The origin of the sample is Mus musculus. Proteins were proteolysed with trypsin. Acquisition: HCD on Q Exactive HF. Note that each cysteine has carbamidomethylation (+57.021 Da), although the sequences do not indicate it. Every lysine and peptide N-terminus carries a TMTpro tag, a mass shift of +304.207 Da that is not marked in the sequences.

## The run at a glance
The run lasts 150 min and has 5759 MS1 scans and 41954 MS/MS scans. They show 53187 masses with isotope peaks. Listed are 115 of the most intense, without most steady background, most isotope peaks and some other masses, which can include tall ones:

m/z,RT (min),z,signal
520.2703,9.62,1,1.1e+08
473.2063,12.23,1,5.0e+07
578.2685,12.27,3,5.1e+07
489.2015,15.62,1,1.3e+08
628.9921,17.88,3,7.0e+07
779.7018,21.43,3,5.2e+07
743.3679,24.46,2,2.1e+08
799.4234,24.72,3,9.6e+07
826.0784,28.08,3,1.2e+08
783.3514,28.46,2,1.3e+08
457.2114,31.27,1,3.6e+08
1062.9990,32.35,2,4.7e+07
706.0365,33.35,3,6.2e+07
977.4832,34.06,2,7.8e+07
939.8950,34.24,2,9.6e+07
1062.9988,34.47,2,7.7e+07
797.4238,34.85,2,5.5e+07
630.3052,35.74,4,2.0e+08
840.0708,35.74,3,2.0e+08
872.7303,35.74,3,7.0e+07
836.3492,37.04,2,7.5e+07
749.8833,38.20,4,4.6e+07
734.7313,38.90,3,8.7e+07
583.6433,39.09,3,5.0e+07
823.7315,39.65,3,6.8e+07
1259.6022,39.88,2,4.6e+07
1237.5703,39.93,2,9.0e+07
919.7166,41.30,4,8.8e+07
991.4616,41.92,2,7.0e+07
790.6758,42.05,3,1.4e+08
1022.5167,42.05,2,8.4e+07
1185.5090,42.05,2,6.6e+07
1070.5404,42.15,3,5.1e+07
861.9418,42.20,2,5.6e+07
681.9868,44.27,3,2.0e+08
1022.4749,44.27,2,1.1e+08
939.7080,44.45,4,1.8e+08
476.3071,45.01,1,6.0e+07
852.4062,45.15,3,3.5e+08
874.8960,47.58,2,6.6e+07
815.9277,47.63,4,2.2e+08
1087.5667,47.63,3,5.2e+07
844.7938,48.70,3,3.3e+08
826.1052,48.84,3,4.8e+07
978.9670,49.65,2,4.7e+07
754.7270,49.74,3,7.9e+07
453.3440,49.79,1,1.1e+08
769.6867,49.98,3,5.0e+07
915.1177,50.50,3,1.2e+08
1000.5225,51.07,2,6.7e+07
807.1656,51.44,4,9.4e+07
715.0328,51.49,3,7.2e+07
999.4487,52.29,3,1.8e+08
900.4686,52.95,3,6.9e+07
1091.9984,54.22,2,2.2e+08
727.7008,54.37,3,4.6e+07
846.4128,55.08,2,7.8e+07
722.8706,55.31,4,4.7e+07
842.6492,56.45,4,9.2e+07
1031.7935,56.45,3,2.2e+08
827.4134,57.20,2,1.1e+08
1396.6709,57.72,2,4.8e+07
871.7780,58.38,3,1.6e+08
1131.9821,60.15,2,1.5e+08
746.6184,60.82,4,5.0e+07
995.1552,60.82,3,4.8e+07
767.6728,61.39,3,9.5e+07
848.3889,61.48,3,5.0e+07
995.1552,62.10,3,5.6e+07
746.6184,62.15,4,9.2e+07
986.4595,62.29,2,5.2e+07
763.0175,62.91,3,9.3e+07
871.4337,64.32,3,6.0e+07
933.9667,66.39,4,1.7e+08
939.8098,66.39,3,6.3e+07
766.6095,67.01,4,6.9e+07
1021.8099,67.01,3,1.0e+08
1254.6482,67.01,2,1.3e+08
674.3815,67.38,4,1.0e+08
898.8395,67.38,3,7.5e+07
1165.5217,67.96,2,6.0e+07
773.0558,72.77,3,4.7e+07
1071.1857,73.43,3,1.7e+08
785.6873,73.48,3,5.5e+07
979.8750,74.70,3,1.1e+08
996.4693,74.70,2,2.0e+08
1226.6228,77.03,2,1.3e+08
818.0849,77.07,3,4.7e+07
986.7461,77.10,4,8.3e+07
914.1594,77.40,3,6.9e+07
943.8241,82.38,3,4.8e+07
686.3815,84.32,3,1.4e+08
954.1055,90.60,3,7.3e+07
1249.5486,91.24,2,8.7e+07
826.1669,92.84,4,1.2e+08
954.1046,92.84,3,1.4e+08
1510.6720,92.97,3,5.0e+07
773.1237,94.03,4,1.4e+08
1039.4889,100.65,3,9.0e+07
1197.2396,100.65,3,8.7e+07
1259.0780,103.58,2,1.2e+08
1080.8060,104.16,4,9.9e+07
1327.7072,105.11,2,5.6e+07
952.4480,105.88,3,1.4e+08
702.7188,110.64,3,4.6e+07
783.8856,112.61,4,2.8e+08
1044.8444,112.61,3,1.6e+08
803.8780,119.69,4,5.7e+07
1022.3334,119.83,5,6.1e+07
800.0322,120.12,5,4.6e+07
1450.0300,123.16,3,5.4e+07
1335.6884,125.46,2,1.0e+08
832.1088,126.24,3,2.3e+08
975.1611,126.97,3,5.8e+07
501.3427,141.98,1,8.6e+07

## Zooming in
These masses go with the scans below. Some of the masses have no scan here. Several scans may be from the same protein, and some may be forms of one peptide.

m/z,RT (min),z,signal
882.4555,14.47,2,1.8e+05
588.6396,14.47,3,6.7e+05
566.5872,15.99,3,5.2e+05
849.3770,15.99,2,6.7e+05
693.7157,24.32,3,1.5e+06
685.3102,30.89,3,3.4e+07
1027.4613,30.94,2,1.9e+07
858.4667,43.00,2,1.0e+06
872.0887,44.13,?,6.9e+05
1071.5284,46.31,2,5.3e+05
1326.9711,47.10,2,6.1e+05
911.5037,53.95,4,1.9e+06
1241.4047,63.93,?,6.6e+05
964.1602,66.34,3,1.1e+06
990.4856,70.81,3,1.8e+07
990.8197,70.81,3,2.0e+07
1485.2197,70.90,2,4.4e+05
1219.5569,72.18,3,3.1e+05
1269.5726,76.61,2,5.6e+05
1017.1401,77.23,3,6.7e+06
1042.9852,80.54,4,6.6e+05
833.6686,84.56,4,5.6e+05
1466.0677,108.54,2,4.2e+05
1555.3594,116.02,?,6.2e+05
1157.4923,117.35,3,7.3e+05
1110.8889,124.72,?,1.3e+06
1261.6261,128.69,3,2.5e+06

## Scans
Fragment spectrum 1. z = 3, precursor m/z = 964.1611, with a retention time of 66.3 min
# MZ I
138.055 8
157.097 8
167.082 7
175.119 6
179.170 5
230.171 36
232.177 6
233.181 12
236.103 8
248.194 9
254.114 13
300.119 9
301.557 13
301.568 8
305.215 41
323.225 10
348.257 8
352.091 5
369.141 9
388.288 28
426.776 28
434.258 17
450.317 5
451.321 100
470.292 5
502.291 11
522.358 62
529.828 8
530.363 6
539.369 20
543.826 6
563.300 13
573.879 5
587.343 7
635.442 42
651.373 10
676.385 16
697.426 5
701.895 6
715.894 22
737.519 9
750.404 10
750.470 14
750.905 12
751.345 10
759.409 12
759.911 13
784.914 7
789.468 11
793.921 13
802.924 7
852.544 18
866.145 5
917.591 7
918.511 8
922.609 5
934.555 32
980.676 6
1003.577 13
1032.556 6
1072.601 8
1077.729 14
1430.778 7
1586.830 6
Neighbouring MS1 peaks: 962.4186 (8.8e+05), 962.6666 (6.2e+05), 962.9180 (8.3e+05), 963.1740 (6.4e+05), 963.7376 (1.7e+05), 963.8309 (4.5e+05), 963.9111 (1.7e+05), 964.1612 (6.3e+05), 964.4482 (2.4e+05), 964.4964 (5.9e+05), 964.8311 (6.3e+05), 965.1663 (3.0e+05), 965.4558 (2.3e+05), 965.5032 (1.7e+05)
Labelled peaks:
451.321 → y1 +K
522.358 → y2 +A
635.442 → y3 +L
750.470 → y4 +D
934.555 → y6 +PS
737.519 → b1 +K
852.544 → b2 +D
426.776 → b2++
470.292 → b3++ +S
543.826 → b4++ +F
587.343 → b5++ +S
651.373 → b6++ +Q
1430.778 → b7 +E
715.894 → b7++
759.409 → b8++ +S
802.924 → b9++ +S
1003.577 → y7-H3PO4
502.291 → y7-H3PO4++
750.404 → b8-H2O++
1586.830 → b9-H2O
793.921 → b9-H2O++
300.119 → int. PSD
352.091 → int. PSS(ph)
305.215 → whole tag
750.905 → b8-H2O++ isotope
759.911 → b8++ isotope
Suggested sequence: KDSFSQESSPSS(ph)PSDLAK via the M+1 peak
Probability: 0.85
Competing matches: KDSFSQESS(ph)PSSPSDLAK via the M+1 peak, probability 0.05
The peaks do not settle the modification site.
Source protein: Protein piccolo (Pclo, Q9QYX7)

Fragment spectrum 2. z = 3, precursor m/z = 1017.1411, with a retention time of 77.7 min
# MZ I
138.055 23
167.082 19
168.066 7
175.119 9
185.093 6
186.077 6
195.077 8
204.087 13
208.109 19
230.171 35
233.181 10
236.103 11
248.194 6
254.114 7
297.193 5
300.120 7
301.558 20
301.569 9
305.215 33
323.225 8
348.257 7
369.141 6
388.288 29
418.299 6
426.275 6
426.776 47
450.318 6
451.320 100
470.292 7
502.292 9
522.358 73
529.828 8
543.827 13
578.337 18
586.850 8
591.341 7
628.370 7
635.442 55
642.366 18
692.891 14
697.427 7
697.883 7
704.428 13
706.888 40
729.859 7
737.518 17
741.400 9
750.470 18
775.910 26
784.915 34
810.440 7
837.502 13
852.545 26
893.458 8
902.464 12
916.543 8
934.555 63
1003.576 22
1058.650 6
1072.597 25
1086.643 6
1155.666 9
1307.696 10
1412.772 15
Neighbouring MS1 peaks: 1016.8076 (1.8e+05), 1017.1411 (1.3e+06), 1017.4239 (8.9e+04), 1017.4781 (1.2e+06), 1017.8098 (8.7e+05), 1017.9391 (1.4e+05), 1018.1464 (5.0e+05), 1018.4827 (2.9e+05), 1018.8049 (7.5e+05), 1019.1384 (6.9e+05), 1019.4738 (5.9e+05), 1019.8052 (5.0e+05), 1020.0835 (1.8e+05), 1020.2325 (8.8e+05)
Labelled peaks:
451.320 → y1 +K
522.358 → y2 +A
635.442 → y3 +L
750.470 → y4 +D
837.502 → y5 +S
934.555 → y6 +P
737.518 → b1 +K
852.545 → b2 +D
426.776 → b2++
470.292 → b3++ +S
1086.643 → b4 +F
543.827 → b4++
916.543 → y6-H2O
1003.576 → y7-H3PO4
502.292 → y7-H3PO4++
1155.666 → b5-H3PO4
578.337 → b5-H3PO4++
642.366 → b6-H3PO4++
1412.772 → b7-H3PO4
706.888 → b7-H3PO4++
1058.650 → a4
167.082 → int. PS-H2O
185.093 → int. PS
300.120 → int. PSD
305.215 → whole tag
Suggested sequence: KDSFS(ph)QESS(ph)PSS(ph)PSDLAK
Probability: 0.55
Competing matches: KDSFS(ph)QESSPS(ph)S(ph)PSDLAK, probability 0.35; KDSFS(ph)QES(ph)SPSS(ph)PSDLAK, probability 0.10
The peaks do not settle the modification site.
Source protein: Protein piccolo (Pclo, Q9QYX7)

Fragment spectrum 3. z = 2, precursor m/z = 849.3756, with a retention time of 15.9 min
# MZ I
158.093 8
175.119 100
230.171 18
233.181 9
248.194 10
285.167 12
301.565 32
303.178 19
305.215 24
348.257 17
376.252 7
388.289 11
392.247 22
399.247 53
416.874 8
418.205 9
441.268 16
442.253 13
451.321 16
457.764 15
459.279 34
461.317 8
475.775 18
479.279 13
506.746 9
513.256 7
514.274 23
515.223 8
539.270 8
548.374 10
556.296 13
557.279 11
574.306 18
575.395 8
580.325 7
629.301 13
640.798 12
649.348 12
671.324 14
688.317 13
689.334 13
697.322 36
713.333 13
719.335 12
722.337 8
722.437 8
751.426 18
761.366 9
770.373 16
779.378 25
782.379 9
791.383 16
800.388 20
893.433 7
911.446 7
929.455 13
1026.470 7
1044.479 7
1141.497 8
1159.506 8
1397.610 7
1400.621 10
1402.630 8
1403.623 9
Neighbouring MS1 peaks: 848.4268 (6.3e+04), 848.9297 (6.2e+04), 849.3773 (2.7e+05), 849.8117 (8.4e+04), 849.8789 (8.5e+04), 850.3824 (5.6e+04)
Labelled peaks:
175.119 → y1 +R
459.279 → y4 +AGR
574.306 → y5 +D
689.334 → y6 +D
392.247 → b1 +S
479.279 → b2 +S
580.325 → b3 +T
158.093 → y1-NH3
441.268 → y4-H2O
442.253 → y4-NH3
556.296 → y5-H2O
557.279 → y5-NH3
671.324 → y6-H2O
649.348 → b4-H3PO4
911.446 → b6-H3PO4
1026.470 → b7-H3PO4
1141.497 → b8-H3PO4
713.333 → b11-H3PO4++
800.388 → precursor-H3PO4++
285.167 → int. AGR
305.215 → whole tag
Suggested sequence: SSTS(ph)FDDDAGRR
Probability: 0.95
Competing matches: none
Source protein: Protein piccolo (Pclo, Q9QYX7)

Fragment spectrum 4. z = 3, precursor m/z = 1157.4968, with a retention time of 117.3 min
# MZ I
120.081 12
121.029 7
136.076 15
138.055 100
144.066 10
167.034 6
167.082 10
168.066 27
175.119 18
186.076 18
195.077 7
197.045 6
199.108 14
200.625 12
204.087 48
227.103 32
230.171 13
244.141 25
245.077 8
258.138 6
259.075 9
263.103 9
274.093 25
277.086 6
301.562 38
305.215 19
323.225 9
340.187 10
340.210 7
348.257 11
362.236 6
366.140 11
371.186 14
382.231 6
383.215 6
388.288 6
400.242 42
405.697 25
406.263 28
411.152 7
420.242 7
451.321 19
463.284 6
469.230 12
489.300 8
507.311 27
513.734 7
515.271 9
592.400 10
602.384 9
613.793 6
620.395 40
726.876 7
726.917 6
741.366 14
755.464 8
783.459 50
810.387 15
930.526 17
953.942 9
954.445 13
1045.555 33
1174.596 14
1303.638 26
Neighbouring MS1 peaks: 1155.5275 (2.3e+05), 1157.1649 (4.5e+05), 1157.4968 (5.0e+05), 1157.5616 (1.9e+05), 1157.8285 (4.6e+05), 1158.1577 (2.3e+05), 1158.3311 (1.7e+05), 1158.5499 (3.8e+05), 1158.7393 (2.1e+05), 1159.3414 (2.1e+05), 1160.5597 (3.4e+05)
Labelled peaks:
175.119 → y1 +R
406.263 → b1 +T
507.311 → b2 +T
620.395 → b3 +L
783.459 → b4 +Y
930.526 → b5 +F
1045.555 → b6 +D
1174.596 → b7 +E
1303.638 → b8 +E
244.141 → y2-H3PO4
400.242 → y3-H3PO4
200.625 → y3-H3PO4++
515.271 → y4-H3PO4
258.138 → y4-H3PO4++
741.366 → y6-H3PO4
371.186 → y6-H3PO4++
489.300 → b2-H2O
602.384 → b3-H2O
592.400 → a3
755.464 → a4
199.108 → int. EP-CO
227.103 → int. EP
245.077 → int. DE
259.075 → int. EM(ox)-H2O
263.103 → int. FD
277.086 → int. EM(ox)
340.187 → int. PEL
469.230 → int. EPEL
120.081 → imm F
136.076 → imm Y
305.215 → whole tag
Suggested sequence: TTLYFDEEPELEM(ox)ESLTDS(ph)PEDRS(ph)R via the M+1 peak
Probability: 0.85
Competing matches: TTLYFDEEPELEM(ox)ESLT(ph)DSPEDRS(ph)R via the M+1 peak, probability 0.10; TTLYFDEEPELEM(ox)ES(ph)LTDSPEDRS(ph)R via the M+1 peak, probability 0.05
The peaks do not settle the modification site.
Source protein: Protein piccolo (Pclo, Q9QYX7)

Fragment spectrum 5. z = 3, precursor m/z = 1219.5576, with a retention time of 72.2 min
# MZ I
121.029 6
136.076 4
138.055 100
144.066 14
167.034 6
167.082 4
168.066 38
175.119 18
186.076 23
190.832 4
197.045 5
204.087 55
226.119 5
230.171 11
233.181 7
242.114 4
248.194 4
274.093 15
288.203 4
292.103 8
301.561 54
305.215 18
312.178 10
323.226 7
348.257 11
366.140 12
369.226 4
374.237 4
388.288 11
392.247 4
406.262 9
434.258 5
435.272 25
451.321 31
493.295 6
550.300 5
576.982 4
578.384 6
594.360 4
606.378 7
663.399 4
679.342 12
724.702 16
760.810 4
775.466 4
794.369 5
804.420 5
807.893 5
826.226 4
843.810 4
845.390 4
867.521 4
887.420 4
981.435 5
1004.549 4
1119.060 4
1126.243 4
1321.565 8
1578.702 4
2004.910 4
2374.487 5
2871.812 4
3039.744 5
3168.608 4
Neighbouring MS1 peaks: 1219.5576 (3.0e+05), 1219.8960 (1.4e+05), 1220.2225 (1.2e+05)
Labelled peaks:
175.119 → y1 +R
288.203 → y2 +I
435.272 → y3 +F
550.300 → y4 +D
679.342 → y5 +E
794.369 → y6 +D
406.262 → b1 +T
493.295 → b2 +S
606.378 → b3 +I
663.399 → b4 +G
1119.060 → b15++
1321.565 → y12-H3PO4
578.384 → a3
136.076 → imm Y
305.215 → whole tag
Suggested sequence: TSIGSSSSEEYKQEDSQGS(ph)GEDEDFIR via the M+1 peak
Probability: 0.55
Competing matches: TSIGSSSSEEYKQEDS(ph)QGSGEDEDFIR via the M+1 peak, probability 0.30
The peaks do not settle the modification site.
Source protein: Protein piccolo (Pclo, Q9QYX7)

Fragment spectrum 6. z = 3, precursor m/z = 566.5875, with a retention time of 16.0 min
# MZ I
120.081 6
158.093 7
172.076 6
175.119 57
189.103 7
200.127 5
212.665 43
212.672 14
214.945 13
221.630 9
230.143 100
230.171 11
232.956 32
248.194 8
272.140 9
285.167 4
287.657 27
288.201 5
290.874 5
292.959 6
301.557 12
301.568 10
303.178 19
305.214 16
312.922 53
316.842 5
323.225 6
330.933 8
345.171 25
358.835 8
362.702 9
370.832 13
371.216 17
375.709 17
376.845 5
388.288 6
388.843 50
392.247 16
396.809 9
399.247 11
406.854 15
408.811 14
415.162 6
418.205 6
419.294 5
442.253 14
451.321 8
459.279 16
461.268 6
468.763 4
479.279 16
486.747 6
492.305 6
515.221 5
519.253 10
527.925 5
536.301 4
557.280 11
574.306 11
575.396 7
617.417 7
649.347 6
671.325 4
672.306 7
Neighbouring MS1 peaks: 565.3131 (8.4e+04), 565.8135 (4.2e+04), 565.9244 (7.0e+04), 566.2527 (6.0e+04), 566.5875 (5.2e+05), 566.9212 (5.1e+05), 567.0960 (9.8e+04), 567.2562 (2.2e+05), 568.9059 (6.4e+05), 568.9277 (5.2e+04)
Same neutral mass as scan 3, at another charge and at about the same time. Recurring here: scan 3's b1, b2, y1, y4 and y5.
Labelled peaks:
175.119 → y1 +R
459.279 → y4 +AGR
230.143 → y4++
574.306 → y5 +D
287.657 → y5++
345.171 → y6++ +D
392.247 → b1 +S
479.279 → b2 +S
158.093 → y1-NH3
371.216 → y3-NH3
442.253 → y4-NH3
221.630 → y4-NH3++
557.280 → y5-NH3
671.325 → y6-H2O
672.306 → y6-NH3
461.268 → b2-H2O
649.347 → b4-H3PO4
285.167 → int. AGR
120.081 → imm F
305.214 → whole tag
Suggested sequence: SSTS(ph)FDDDAGRR
Probability: 0.65
Competing matches: SST(ph)SFDDDAGRR, probability 0.30
The peaks do not settle the modification site.
Source protein: Protein piccolo (Pclo, Q9QYX7)

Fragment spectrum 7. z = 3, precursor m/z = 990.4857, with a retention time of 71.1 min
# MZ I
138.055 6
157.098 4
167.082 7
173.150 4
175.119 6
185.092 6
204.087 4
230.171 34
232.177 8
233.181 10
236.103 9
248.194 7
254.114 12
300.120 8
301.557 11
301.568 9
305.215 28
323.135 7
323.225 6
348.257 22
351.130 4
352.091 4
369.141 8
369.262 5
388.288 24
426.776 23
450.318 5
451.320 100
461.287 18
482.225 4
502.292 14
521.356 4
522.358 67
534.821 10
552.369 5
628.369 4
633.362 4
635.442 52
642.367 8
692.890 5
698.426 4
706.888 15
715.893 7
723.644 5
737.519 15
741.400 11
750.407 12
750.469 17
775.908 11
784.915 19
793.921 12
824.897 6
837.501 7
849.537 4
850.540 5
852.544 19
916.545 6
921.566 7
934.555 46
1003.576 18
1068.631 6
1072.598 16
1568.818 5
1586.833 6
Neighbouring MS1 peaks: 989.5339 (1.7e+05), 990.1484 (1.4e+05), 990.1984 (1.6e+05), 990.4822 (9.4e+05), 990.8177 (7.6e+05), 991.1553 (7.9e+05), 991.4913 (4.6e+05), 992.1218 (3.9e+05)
Labelled peaks:
451.320 → y1 +K
522.358 → y2 +A
635.442 → y3 +L
750.469 → y4 +D
837.501 → y5 +S
934.555 → y6 +P
737.519 → b1 +K
369.262 → b1++
852.544 → b2 +D
426.776 → b2++
916.545 → y6-H2O
1003.576 → y7-H3PO4
502.292 → y7-H3PO4++
921.566 → b3-H3PO4
461.287 → b3-H3PO4++
1068.631 → b4-H3PO4
534.821 → b4-H3PO4++
642.367 → b6-H3PO4++
706.888 → b7-H3PO4++
750.407 → b8-H3PO4++
1586.833 → b9-H3PO4
793.921 → b9-H3PO4++
157.098 → int. SP-CO
167.082 → int. SP-H2O
185.092 → int. SP
300.120 → int. PSD
352.091 → int. PSS(ph)
305.215 → whole tag
Suggested sequence: KDS(ph)FSQESSPSS(ph)PSDLAK
Probability: 0.98
Competing matches: none
Source protein: Protein piccolo (Pclo, Q9QYX7)

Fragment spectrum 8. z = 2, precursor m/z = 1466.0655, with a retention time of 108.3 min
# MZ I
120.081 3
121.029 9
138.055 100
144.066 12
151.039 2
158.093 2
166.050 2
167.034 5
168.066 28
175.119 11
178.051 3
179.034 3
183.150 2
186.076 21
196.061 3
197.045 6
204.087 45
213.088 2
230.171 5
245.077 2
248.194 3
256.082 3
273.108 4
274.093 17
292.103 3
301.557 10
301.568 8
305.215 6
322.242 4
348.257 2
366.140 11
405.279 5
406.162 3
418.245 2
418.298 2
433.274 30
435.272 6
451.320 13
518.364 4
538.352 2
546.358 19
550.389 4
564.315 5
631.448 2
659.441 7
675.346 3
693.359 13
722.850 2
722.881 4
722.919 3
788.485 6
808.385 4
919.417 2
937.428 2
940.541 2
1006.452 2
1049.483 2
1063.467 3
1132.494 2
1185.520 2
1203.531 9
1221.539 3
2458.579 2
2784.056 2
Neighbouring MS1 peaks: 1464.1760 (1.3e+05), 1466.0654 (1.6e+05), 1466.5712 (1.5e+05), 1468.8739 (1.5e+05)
Labelled peaks:
175.119 → y1 +R
435.272 → y3 +FI
564.315 → y4 +E
693.359 → y5 +E
808.385 → y6 +D
937.428 → y7 +E
433.274 → b1 +Q
546.358 → b2 +I
659.441 → b3 +I
788.485 → b4 +E
158.093 → y1-NH3
418.245 → y3-NH3
675.346 → y5-H2O
919.417 → y7-H2O
1006.452 → y8-H3PO4
1063.467 → y9-H3PO4
405.279 → a1
518.364 → a2
631.448 → a3
406.162 → int. EEF
120.081 → imm F
305.215 → whole tag
Suggested sequence: QIIEM(ox)S(ph)ADEDAS(ph)GS(ph)EDEEFIR
Probability: 0.85
Competing matches: none
Source protein: Protein piccolo (Pclo, Q9QYX7)

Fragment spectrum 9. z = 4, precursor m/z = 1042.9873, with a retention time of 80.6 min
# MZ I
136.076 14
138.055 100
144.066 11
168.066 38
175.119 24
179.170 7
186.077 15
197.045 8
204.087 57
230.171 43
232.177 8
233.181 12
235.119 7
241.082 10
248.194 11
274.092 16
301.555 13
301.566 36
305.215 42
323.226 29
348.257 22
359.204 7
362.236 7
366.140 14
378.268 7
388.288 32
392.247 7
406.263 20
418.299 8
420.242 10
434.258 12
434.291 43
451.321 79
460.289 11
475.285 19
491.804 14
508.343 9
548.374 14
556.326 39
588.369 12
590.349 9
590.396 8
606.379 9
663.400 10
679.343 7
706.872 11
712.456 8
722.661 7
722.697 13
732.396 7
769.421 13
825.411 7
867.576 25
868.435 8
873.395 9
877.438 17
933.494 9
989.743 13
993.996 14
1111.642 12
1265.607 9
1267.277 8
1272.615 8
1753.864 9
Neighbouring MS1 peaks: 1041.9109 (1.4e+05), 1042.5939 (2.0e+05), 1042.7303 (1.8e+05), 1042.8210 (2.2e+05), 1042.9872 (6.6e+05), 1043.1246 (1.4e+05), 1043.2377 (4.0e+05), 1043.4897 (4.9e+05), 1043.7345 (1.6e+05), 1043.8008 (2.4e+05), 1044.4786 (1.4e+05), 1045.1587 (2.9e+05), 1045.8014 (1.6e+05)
Labelled peaks:
451.321 → y1 +K
867.576 → y4 +FIR
434.291 → y4++
491.804 → y5++ +D
1111.642 → y6 +E
556.326 → y6++
706.872 → y9++ +GED
406.263 → b1 +T
606.379 → b3 +SI
663.400 → b4 +G
590.396 → y2-NH3
1753.864 → y13-H3PO4
877.438 → y13-H3PO4++
475.285 → b2-H2O
588.369 → b3-H2O
378.268 → a1
136.076 → imm Y
305.215 → whole tag
Suggested sequence: TSIGS(ph)SSSEEYKQEDS(ph)QGSGEDEDFIRK via the M+1 peak
Probability: 0.30
Competing matches: TSIGS(ph)SSSEEYKQEDSQGS(ph)GEDEDFIRK via the M+1 peak, probability 0.25; TSIGSS(ph)SSEEYKQEDS(ph)QGSGEDEDFIRK via the M+1 peak, probability 0.10; TSIGSS(ph)SSEEYKQEDSQGS(ph)GEDEDFIRK via the M+1 peak, probability 0.10
The peaks do not settle the modification site.
Source protein: Protein piccolo (Pclo, Q9QYX7), if the peptide is right

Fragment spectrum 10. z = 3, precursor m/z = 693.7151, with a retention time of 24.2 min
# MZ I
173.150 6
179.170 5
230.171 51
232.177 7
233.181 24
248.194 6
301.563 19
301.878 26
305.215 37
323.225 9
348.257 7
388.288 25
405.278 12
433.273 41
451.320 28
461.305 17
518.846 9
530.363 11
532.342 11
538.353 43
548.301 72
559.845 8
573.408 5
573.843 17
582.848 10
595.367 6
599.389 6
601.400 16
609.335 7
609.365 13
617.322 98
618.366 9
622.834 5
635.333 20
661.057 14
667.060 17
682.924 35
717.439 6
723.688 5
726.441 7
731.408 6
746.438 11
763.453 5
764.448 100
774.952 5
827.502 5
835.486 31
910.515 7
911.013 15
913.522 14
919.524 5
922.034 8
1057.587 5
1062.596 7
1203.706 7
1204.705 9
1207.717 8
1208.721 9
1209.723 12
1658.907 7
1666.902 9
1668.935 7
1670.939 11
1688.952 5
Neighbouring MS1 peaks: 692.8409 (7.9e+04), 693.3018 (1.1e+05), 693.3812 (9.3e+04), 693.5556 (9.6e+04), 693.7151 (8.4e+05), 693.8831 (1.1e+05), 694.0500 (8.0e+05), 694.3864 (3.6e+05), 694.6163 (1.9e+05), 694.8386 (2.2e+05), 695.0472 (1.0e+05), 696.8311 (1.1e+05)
Labelled peaks:
451.320 → y1 +K
538.353 → y2 +S
764.448 → y4 +PE
835.486 → y5 +A
682.924 → y7++ +PK
433.273 → b1 +Q
548.301 → b2 +D
622.834 → b5++ +S(ph)PK
746.438 → y4-H2O
717.439 → y8-H3PO4++
774.952 → y9-H3PO4++
617.322 → b3-H3PO4
573.843 → b5-H3PO4++
609.365 → b6-H3PO4++
405.278 → a1
661.057 → precursor-H3PO4+++
530.363 → int. PK
601.400 → int. PKA
305.215 → whole tag
Suggested sequence: QDS(ph)PKAPESK
Probability: 0.99
Competing matches: none
Source protein: Protein piccolo (Pclo, Q9QYX7)

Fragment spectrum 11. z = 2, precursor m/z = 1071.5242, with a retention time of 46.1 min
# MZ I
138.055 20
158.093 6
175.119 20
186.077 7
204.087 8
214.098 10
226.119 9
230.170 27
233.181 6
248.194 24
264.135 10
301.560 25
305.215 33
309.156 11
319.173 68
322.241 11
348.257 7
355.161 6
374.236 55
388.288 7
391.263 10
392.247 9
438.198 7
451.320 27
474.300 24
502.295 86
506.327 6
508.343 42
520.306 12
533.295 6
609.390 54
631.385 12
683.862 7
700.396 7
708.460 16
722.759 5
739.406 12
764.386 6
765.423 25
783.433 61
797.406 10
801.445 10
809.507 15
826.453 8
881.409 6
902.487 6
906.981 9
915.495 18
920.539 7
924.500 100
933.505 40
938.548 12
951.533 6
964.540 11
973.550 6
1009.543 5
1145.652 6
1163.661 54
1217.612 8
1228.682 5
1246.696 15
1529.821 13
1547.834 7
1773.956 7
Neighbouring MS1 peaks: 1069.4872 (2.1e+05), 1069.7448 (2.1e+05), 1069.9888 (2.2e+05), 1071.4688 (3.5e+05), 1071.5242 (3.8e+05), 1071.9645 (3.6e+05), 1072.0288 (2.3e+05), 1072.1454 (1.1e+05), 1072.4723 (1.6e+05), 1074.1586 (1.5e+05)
Labelled peaks:
451.320 → y1 +K
508.343 → y2 +G
609.390 → y3 +T
708.460 → y4 +V
809.507 → y5 +T
938.548 → y6 +E
1163.661 → y8 +PQ
392.247 → b1 +S
520.306 → b2 +Q
920.539 → y6-H2O
1145.652 → y8-H2O
1246.696 → y9-H3PO4
502.295 → b2-H2O
700.396 → b4-H3PO4
881.409 → b5-H3PO4
355.161 → int. PQE
305.215 → whole tag
Suggested sequence: SQPT(ph)T(ph)PQETVTGK
Probability: 0.95
Competing matches: none
Source protein: Protein piccolo (Pclo, Q9QYX7)

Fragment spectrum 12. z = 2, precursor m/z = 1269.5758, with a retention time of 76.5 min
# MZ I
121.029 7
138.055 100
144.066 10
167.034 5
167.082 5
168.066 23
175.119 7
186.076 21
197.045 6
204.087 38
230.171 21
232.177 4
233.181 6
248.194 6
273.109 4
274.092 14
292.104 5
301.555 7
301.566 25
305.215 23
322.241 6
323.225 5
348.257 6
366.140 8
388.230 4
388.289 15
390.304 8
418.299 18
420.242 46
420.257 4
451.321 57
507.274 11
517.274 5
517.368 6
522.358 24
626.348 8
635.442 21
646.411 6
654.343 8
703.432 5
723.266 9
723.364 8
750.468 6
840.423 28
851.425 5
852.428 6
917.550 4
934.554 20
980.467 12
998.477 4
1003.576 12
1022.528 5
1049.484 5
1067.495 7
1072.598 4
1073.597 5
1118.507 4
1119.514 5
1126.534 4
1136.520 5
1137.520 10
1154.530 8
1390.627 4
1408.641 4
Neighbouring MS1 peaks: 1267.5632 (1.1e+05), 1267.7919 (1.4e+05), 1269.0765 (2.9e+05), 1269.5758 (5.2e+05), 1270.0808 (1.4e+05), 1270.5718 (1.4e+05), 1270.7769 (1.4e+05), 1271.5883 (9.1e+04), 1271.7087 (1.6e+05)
Labelled peaks:
451.321 → y1 +K
522.358 → y2 +A
635.442 → y3 +L
750.468 → y4 +D
934.554 → y6 +PS
420.242 → b1 +D
507.274 → b2 +S
654.343 → b3 +F
998.477 → b6 +SQE
1003.576 → y7-H3PO4
723.364 → b4-H2O
851.425 → b5-H2O
980.467 → b6-H2O
1067.495 → b7-H3PO4
1154.530 → b8-H3PO4
626.348 → a3
305.215 → whole tag
852.428 → b5-H2O isotope
Suggested sequence: DSFSQES(ph)SPSS(ph)PSDLAK via the M+1 peak
Probability: 0.35
Competing matches: DSFSQESS(ph)PSS(ph)PSDLAK via the M+1 peak, probability 0.30; DSFS(ph)QESSPSS(ph)PSDLAK via the M+1 peak, probability 0.25
The peaks do not settle the modification site.
Source protein: Protein piccolo (Pclo, Q9QYX7)

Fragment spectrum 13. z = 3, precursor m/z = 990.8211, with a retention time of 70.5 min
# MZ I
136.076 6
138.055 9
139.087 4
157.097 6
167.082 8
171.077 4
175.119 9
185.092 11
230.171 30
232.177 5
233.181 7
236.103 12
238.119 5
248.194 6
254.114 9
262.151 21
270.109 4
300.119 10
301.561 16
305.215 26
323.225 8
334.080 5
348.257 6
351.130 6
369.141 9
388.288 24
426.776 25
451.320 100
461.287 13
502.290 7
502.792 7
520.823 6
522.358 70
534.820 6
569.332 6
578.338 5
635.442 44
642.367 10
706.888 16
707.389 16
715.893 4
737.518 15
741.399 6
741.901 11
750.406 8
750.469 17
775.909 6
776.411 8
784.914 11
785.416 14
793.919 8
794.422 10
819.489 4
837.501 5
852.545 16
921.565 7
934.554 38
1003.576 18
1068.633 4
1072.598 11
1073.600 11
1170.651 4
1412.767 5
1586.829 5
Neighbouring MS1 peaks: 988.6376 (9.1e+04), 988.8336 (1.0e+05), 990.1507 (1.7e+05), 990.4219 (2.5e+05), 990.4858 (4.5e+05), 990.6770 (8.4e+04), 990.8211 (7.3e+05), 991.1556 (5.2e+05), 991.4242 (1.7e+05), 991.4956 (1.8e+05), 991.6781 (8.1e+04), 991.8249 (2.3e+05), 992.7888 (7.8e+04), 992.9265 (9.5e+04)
Labelled peaks:
451.320 → y1 +K
522.358 → y2 +A
635.442 → y3 +L
750.469 → y4 +D
837.501 → y5 +S
934.554 → y6 +P
737.518 → b1 +K
852.545 → b2 +D
426.776 → b2++
819.489 → y5-H2O
1003.576 → y7-H3PO4
502.290 → y7-H3PO4++
921.565 → b3-H3PO4
461.287 → b3-H3PO4++
1068.633 → b4-H3PO4
534.820 → b4-H3PO4++
578.338 → b5-H3PO4++
642.367 → b6-H3PO4++
1412.767 → b7-H3PO4
706.888 → b7-H3PO4++
750.406 → b8-H3PO4++
1586.829 → b9-H3PO4
793.919 → b9-H3PO4++
157.097 → int. SP-CO
167.082 → int. SP-H2O
185.092 → int. SP
300.119 → int. PSD
305.215 → whole tag
502.792 → y7-H3PO4++ isotope
707.389 → b7-H3PO4++ isotope
794.422 → b9-H3PO4++ isotope
Suggested sequence: KDS(ph)FSQESSPSS(ph)PSDLAK via the M+1 peak
Probability: 0.98
Competing matches: none
Source protein: Protein piccolo (Pclo, Q9QYX7)

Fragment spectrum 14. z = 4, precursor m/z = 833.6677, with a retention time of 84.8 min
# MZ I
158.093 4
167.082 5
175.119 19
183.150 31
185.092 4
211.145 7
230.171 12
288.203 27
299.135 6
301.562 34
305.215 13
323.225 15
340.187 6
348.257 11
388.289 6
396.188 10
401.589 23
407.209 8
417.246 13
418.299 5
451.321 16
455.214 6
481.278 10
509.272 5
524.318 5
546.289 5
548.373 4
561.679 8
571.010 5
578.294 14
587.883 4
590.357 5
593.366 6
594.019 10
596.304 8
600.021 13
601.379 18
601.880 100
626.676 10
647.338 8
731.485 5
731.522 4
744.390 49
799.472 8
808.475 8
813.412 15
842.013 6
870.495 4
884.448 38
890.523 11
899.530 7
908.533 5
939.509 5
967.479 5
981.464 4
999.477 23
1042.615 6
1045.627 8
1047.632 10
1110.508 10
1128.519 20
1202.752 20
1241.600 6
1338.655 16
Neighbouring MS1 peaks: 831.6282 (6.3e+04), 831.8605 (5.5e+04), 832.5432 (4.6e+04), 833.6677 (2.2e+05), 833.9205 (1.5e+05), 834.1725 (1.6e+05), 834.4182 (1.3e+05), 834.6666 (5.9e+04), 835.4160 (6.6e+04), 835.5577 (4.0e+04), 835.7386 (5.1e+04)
Labelled peaks:
175.119 → y1 +R
288.203 → y2 +L
417.246 → y3 +E
546.289 → y4 +E
647.338 → y5 +T
744.390 → y6 +P
590.357 → b2 +ER
158.093 → y1-NH3
813.412 → y7-H3PO4
407.209 → y7-H3PO4++
884.448 → y8-H3PO4
999.477 → y9-H3PO4
1128.519 → y10-H3PO4
1241.600 → y11-H3PO4
1338.655 → y12-H3PO4
967.479 → y18-H3PO4++
1202.752 → b5-H3PO4
601.880 → b5-H3PO4++
799.472 → b9-H3PO4++
899.530 → b11-H3PO4++
939.509 → b11-H2O++
167.082 → int. PS-H2O
183.150 → int. PI-CO
185.092 → int. PS
211.145 → int. PI
299.135 → int. PSN
340.187 → int. PIE
396.188 → int. PPSN
455.214 → int. PIED
509.272 → int. PPSNL
596.304 → int. PPSNLS
305.215 → whole tag
Suggested sequence: ERPKT(ph)PPSNLSPIEDAS(ph)PTEELR
Probability: 0.95
Competing matches: none
Source protein: Protein piccolo (Pclo, Q9QYX7)

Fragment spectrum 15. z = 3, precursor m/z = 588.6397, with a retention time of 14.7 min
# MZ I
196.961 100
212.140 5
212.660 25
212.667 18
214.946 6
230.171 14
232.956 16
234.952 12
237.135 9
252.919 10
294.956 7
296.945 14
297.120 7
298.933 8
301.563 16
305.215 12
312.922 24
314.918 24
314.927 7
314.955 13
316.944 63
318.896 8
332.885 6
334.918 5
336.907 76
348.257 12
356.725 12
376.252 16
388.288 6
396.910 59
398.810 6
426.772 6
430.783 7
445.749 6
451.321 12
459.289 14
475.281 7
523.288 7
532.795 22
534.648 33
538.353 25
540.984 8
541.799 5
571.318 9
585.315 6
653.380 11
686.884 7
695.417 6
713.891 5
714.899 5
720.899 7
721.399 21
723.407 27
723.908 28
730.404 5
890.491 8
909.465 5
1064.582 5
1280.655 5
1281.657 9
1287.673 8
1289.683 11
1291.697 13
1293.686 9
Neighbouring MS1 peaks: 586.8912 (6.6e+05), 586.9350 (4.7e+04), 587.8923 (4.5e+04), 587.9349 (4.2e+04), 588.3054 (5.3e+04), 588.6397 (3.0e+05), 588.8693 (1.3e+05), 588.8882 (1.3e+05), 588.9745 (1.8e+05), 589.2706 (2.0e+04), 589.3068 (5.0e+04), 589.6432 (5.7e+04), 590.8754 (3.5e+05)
Labelled peaks:
451.321 → y1 +K
538.353 → y2 +S
653.380 → y3 +D
376.252 → b1 +A
523.288 → b2 +M(ox)
890.491 → y6-H3PO4
445.749 → y6-H3PO4++
459.289 → b2-CH4SO
348.257 → a1
305.215 → whole tag
Suggested sequence: AM(ox)PRPAS(ph)DSK
Probability: 0.90
Competing matches: none
Source protein: Protein piccolo (Pclo, Q9QYX7)

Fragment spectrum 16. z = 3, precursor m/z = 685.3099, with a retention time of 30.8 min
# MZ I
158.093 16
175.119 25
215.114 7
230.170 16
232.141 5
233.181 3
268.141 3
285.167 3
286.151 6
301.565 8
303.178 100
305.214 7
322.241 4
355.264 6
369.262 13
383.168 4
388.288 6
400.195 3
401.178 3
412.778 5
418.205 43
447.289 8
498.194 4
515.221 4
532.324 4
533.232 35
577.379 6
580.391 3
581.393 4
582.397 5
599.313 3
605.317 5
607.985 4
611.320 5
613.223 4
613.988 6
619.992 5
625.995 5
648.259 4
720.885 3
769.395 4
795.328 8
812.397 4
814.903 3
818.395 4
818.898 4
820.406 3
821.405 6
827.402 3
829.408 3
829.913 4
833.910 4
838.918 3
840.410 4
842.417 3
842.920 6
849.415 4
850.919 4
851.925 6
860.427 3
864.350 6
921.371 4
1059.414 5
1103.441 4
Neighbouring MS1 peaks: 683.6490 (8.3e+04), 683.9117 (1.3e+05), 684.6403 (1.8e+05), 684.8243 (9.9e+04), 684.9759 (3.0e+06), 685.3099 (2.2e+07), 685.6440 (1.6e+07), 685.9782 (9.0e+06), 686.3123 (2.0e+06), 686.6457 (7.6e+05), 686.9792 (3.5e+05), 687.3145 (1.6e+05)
Labelled peaks:
175.119 → y1 +R
232.141 → y2 +G
303.178 → y3 +A
418.205 → y4 +D
533.232 → y5 +D
648.259 → y6 +D
795.328 → y7 +F
369.262 → b1++ +K
412.778 → b2++ +S
158.093 → y1-NH3
215.114 → y2-NH3
285.167 → y3-H2O
286.151 → y3-NH3
400.195 → y4-H2O
401.178 → y4-NH3
515.221 → y5-H2O
864.350 → y8-H3PO4
447.289 → b3-H3PO4++
305.214 → whole tag
Suggested sequence: KSS(ph)TS(ph)FDDDAGR
Probability: 0.75
Competing matches: KSS(ph)T(ph)SFDDDAGR, probability 0.10; KSST(ph)S(ph)FDDDAGR, probability 0.05; KS(ph)STS(ph)FDDDAGR, probability 0.05
The peaks do not settle the modification site.
Source protein: Protein piccolo (Pclo, Q9QYX7)

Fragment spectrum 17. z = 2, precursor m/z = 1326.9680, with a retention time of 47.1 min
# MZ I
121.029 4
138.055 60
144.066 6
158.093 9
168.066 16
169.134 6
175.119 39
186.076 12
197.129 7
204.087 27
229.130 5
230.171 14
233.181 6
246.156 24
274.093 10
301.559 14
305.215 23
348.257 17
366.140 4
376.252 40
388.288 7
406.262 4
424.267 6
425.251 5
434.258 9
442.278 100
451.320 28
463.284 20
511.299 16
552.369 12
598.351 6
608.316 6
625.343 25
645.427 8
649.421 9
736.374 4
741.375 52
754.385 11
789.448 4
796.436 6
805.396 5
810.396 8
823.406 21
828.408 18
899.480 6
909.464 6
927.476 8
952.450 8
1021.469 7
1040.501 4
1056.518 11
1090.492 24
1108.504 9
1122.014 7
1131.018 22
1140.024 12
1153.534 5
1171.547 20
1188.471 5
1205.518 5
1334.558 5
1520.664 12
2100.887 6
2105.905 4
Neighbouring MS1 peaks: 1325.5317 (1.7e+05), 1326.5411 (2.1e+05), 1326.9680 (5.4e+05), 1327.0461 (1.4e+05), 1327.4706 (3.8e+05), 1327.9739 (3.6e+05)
Labelled peaks:
175.119 → y1 +R
246.156 → y2 +A
442.278 → y4 +PV
376.252 → b1 +A
463.284 → b2 +S
741.375 → b4 +YD
828.408 → b5 +S
927.476 → b6 +V
1056.518 → b7 +E
1171.547 → b8 +D
158.093 → y1-NH3
229.130 → y2-NH3
424.267 → y4-H2O
425.251 → y4-NH3
511.299 → y5-H3PO4
625.343 → y6-H3PO4
754.385 → y7-H3PO4
810.396 → b5-H2O
909.464 → b6-H2O
1153.534 → b8-H2O
348.257 → a1
598.351 → a3
899.480 → a6
169.134 → int. PV-CO
197.129 → int. PV
305.215 → whole tag
Suggested sequence: ASYDSVEDS(ph)S(ph)ES(ph)ENS(ph)PVAR
Probability: 0.95
Competing matches: none
Source protein: Protein piccolo (Pclo, Q9QYX7)

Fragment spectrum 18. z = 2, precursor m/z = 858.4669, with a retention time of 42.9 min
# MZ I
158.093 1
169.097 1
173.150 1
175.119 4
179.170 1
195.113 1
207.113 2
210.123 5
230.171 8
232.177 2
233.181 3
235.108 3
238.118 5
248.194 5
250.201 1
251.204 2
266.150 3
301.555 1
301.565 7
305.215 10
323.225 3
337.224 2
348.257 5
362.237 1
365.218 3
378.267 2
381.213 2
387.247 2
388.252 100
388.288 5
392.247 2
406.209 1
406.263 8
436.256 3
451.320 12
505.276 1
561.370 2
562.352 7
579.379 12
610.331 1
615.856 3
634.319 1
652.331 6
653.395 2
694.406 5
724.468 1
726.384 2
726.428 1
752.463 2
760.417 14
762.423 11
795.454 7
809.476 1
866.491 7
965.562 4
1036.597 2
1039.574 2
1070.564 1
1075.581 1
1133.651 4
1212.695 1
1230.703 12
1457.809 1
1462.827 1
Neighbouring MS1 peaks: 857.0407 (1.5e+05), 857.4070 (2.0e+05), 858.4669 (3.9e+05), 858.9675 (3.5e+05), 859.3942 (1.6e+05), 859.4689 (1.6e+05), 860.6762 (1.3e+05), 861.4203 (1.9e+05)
Labelled peaks:
451.320 → y1 +K
579.379 → y2 +Q
694.406 → y3 +D
795.454 → y4 +T
866.491 → y5 +A
965.562 → y6 +V
1036.597 → y7 +A
1133.651 → y8 +P
1230.703 → y9 +P
615.856 → y9++
561.370 → y2-H2O
562.352 → y2-NH3
1212.695 → y9-H2O
653.395 → b4-H3PO4
752.463 → b5-H3PO4
1039.574 → b8-H3PO4
809.476 → precursor-H3PO4++
266.150 → int. PPA
365.218 → int. PPAV
436.256 → int. PPAVA
305.215 → whole tag
Suggested sequence: T(ph)PPAVATDQK
Probability: 0.99
Competing matches: none
Source protein: Protein piccolo (Pclo, Q9QYX7)

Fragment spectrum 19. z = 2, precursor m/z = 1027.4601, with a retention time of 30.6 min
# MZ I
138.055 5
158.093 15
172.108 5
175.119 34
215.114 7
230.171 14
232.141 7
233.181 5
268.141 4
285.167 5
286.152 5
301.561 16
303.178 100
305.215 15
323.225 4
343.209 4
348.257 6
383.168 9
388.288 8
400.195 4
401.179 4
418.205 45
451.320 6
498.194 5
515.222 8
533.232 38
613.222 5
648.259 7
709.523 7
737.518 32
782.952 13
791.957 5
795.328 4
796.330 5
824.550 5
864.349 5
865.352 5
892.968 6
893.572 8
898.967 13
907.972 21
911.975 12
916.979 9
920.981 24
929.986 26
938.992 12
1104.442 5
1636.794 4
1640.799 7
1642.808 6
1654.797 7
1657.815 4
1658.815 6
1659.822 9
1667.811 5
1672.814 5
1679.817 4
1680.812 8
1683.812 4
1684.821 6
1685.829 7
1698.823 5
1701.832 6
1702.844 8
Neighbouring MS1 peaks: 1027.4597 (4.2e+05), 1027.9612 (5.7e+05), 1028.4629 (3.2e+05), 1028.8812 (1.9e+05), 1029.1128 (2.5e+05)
Labelled peaks:
175.119 → y1 +R
232.141 → y2 +G
303.178 → y3 +A
418.205 → y4 +D
533.232 → y5 +D
648.259 → y6 +D
795.328 → y7 +F
737.518 → b1 +K
824.550 → b2 +S
158.093 → y1-NH3
215.114 → y2-NH3
285.167 → y3-H2O
286.152 → y3-NH3
400.195 → y4-H2O
401.179 → y4-NH3
515.222 → y5-H2O
864.349 → y8-H3PO4
893.572 → b3-H3PO4
709.523 → a1
305.215 → whole tag
865.352 → y8-H3PO4 isotope
Suggested sequence: KSS(ph)TS(ph)FDDDAGR
Probability: 0.70
Competing matches: KSST(ph)S(ph)FDDDAGR, probability 0.25
The peaks do not settle the modification site.
Source protein: Protein piccolo (Pclo, Q9QYX7)

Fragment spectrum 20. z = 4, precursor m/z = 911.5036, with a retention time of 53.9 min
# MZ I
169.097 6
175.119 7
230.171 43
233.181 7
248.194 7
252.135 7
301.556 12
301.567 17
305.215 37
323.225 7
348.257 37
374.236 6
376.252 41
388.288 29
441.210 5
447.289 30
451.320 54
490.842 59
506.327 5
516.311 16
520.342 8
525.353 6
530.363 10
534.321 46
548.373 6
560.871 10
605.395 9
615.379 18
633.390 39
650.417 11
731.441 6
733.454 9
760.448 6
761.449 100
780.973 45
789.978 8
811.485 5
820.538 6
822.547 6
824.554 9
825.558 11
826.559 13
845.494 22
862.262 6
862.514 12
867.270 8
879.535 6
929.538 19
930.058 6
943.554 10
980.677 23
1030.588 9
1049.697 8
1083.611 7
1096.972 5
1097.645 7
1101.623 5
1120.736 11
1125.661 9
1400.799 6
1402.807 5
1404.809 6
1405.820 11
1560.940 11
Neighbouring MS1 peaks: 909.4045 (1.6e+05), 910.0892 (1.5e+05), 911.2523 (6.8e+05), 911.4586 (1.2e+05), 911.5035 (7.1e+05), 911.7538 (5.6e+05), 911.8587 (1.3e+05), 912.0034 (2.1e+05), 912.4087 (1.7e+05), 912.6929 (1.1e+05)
Labelled peaks:
451.320 → y1 +K
980.677 → y3 +PK
490.842 → y3++
376.252 → b1 +A
447.289 → b2 +A
534.321 → b3 +S
633.390 → b4 +V
761.449 → b5 +Q
929.538 → b7 +PA
1030.588 → b8 +T
1101.623 → b9 +A
1049.697 → y4-H3PO4
525.353 → y4-H3PO4++
1120.736 → y5-H3PO4
560.871 → y5-H3PO4++
1560.940 → y9-H3PO4
780.973 → y9-H3PO4++
516.311 → b3-H2O
615.379 → b4-H2O
1083.611 → b9-H2O
845.494 → b12-H3PO4++
943.554 → b14-H3PO4++
348.257 → a1
506.327 → a3
605.395 → a4
733.454 → a5
169.097 → int. PA
441.210 → int. PSQQ
520.342 → int. SK
530.363 → int. PK
305.215 → whole tag
Suggested sequence: AASVQPATASKS(ph)PVPSQQAS(ph)PKK via the M+1 peak
Probability: 0.80
Competing matches: AASVQPATAS(ph)KSPVPSQQAS(ph)PKK via the M+1 peak, probability 0.15
The peaks do not settle the modification site.
Source protein: Protein piccolo (Pclo, Q9QYX7)

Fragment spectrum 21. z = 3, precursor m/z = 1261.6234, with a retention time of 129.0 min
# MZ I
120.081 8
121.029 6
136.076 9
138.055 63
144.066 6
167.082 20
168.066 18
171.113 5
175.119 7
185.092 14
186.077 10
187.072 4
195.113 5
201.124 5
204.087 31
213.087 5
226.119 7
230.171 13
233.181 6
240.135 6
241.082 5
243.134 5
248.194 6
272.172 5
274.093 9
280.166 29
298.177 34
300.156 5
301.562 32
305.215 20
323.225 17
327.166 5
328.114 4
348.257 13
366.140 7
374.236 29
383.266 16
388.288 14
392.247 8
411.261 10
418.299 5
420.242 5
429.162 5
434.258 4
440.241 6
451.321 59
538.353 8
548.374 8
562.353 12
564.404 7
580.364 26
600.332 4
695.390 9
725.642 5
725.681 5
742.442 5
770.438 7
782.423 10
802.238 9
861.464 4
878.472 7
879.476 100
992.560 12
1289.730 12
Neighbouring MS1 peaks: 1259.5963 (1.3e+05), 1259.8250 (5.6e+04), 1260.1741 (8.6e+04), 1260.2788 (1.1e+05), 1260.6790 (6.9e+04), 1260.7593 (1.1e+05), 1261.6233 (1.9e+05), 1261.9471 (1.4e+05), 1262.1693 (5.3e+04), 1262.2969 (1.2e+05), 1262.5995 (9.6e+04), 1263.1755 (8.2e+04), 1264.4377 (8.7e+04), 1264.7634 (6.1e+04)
Labelled peaks:
451.321 → y1 +K
580.364 → y2 +E
695.390 → y3 +D
782.423 → y4 +S
879.476 → y5 +P
440.241 → y5++
992.560 → y6 +I
1289.730 → y9 +PSL
392.247 → b1 +S
562.353 → y2-H2O
861.464 → y5-H2O
600.332 → b3-NH3
770.438 → b5-NH3
280.166 → int. IPS-H2O
298.177 → int. IPS
300.156 → int. LGE
411.261 → int. IPSL
429.162 → int. PSDE
136.076 → imm Y
305.215 → whole tag
Suggested sequence: SPQGLS(ph)DTGYSSDGISGSLGEIPSLIPSDEK via the M+1 peak
Probability: 0.45
Competing matches: SPQGLSDT(ph)GYSSDGISGSLGEIPSLIPSDEK via the M+1 peak, probability 0.10; SPQ(deam)GLS(ph)DTGYSSDGISGSLGEIPSLIPSDEK, probability 0.10; SPQGLSDTGY(ph)SSDGISGSLGEIPSLIPSDEK via the M+1 peak, probability 0.05
Source protein: Protein piccolo (Pclo, Q9QYX7), if the peptide is right

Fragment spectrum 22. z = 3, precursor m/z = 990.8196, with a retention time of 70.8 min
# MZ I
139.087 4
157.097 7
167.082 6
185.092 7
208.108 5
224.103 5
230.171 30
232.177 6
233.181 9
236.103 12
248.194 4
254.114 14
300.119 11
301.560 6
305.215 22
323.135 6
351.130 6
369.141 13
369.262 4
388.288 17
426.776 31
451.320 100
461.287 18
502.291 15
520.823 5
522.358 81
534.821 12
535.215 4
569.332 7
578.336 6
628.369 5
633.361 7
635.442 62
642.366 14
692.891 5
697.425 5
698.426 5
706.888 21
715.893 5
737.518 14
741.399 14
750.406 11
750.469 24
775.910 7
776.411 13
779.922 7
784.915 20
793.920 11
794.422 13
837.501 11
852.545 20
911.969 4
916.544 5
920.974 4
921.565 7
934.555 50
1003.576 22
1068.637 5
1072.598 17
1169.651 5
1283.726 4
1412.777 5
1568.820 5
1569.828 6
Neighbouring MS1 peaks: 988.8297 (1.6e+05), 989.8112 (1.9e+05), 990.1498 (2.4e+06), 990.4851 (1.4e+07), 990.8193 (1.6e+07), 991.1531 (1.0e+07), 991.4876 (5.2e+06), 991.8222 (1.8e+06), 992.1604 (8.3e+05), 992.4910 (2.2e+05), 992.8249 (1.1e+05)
Labelled peaks:
451.320 → y1 +K
522.358 → y2 +A
635.442 → y3 +L
750.469 → y4 +D
837.501 → y5 +S
934.555 → y6 +P
737.518 → b1 +K
369.262 → b1++
852.545 → b2 +D
426.776 → b2++
916.544 → y6-H2O
1003.576 → y7-H3PO4
502.291 → y7-H3PO4++
921.565 → b3-H3PO4
461.287 → b3-H3PO4++
1068.637 → b4-H3PO4
534.821 → b4-H3PO4++
578.336 → b5-H3PO4++
1283.726 → b6-H3PO4
642.366 → b6-H3PO4++
1412.777 → b7-H3PO4
706.888 → b7-H3PO4++
750.406 → b8-H3PO4++
793.920 → b9-H3PO4++
157.097 → int. SP-CO
167.082 → int. SP-H2O
185.092 → int. SP
300.119 → int. PSD
305.215 → whole tag
794.422 → b9-H3PO4++ isotope
Suggested sequence: KDS(ph)FSQESSPSS(ph)PSDLAK via the M+1 peak
Probability: 0.98
Competing matches: none
Source protein: Protein piccolo (Pclo, Q9QYX7)

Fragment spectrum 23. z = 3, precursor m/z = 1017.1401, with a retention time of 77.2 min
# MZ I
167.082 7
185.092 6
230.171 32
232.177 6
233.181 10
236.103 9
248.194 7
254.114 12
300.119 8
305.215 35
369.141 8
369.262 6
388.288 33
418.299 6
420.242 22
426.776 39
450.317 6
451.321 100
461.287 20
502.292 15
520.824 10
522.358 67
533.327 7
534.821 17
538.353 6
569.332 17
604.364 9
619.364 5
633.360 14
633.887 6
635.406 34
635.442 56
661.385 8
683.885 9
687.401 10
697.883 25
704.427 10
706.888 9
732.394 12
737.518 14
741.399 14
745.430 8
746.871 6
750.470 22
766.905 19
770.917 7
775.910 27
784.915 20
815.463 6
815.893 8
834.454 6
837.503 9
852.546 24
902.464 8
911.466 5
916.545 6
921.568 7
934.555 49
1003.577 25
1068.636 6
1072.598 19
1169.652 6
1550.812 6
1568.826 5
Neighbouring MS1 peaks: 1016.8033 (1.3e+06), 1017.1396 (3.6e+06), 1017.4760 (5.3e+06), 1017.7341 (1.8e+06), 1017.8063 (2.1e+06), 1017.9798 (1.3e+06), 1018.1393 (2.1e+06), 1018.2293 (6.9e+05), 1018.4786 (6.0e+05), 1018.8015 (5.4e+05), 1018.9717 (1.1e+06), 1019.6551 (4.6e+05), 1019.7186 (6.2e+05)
Labelled peaks:
451.321 → y1 +K
522.358 → y2 +A
635.442 → y3 +L
750.470 → y4 +D
837.503 → y5 +S
934.555 → y6 +P
737.518 → b1 +K
369.262 → b1++
852.546 → b2 +D
426.776 → b2++
916.545 → y6-H2O
1003.577 → y7-H3PO4
502.292 → y7-H3PO4++
921.568 → b3-H3PO4
461.287 → b3-H3PO4++
1068.636 → b4-H3PO4
534.821 → b4-H3PO4++
706.888 → b7-H3PO4++
746.871 → b7-H2O++
167.082 → int. PS-H2O
185.092 → int. PS
300.119 → int. PSD
305.215 → whole tag
Suggested sequence: KDS(ph)FSQESS(ph)PSS(ph)PSDLAK
Probability: 0.45
Competing matches: KDS(ph)FSQESSPS(ph)S(ph)PSDLAK, probability 0.25; KDS(ph)FSQES(ph)SPSS(ph)PSDLAK, probability 0.10; KDS(ph)FS(ph)QESSPSS(ph)PSDLAK, probability 0.10
The peaks do not settle the modification site.
Source protein: Protein piccolo (Pclo, Q9QYX7)

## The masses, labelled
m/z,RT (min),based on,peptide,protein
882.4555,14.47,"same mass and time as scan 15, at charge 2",AM(ox)PRPAS(ph)DSK,Pclo
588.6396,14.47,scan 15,AM(ox)PRPAS(ph)DSK,Pclo
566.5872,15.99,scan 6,SSTS(ph)FDDDAGRR (site uncertain),Pclo
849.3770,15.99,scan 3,SSTS(ph)FDDDAGRR,Pclo
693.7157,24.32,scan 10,QDS(ph)PKAPESK,Pclo
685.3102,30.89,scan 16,KSS(ph)TS(ph)FDDDAGR (site uncertain),Pclo
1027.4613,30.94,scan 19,KSS(ph)TS(ph)FDDDAGR (site uncertain),Pclo
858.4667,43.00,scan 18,T(ph)PPAVATDQK,Pclo
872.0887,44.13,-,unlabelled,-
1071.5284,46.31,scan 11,SQPT(ph)T(ph)PQETVTGK,Pclo
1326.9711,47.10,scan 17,ASYDSVEDS(ph)S(ph)ES(ph)ENS(ph)PVAR,Pclo
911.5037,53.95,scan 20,AASVQPATASKS(ph)PVPSQQAS(ph)PKK via the M+1 peak (site uncertain),Pclo
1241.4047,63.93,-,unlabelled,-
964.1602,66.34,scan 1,KDSFSQESSPSS(ph)PSDLAK via the M+1 peak (site uncertain),Pclo
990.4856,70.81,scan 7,KDS(ph)FSQESSPSS(ph)PSDLAK,Pclo
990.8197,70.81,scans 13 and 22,KDS(ph)FSQESSPSS(ph)PSDLAK via the M+1 peak,Pclo
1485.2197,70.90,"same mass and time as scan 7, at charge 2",KDS(ph)FSQESSPSS(ph)PSDLAK,Pclo
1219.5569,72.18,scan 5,TSIGSSSSEEYKQEDSQGS(ph)GEDEDFIR via the M+1 peak (site uncertain),Pclo
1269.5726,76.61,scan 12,DSFSQES(ph)SPSS(ph)PSDLAK via the M+1 peak (site uncertain),Pclo
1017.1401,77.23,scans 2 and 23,KDSFS(ph)QESS(ph)PSS(ph)PSDLAK (site uncertain),Pclo
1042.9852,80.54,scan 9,TSIGS(ph)SSSEEYKQEDS(ph)QGSGEDEDFIRK via the M+1 peak (only a guess),"Pclo, if the peptide is right"
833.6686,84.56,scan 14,ERPKT(ph)PPSNLSPIEDAS(ph)PTEELR,Pclo
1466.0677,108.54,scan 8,QIIEM(ox)S(ph)ADEDAS(ph)GS(ph)EDEEFIR,Pclo
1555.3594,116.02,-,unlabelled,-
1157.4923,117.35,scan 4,TTLYFDEEPELEM(ox)ESLTDS(ph)PEDRS(ph)R via the M+1 peak (site uncertain),Pclo
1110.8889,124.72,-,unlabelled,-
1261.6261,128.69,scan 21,SPQGLS(ph)DTGYSSDGISGSLGEIPSLIPSDEK via the M+1 peak (only a guess),"Pclo, if the peptide is right"

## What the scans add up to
- Scans 1, 2, 3, 4, 5, 6, 7, 8, 10, 11, 12, 13, 14, 15, 16, 17, 18, 19, 20, 22 and 23: 14 peptides of Protein piccolo (Pclo, Q9QYX7). These scans cover residues 606-628, 634-643, 763-772, 856-868, 1120-1129, 1330-1347, 1443-1461, 1466-1492, 1494-1514, 1549-1561, 1624-1648 and 1756-1778 of its 5068 residues. Scans 9 and 21 may belong here too.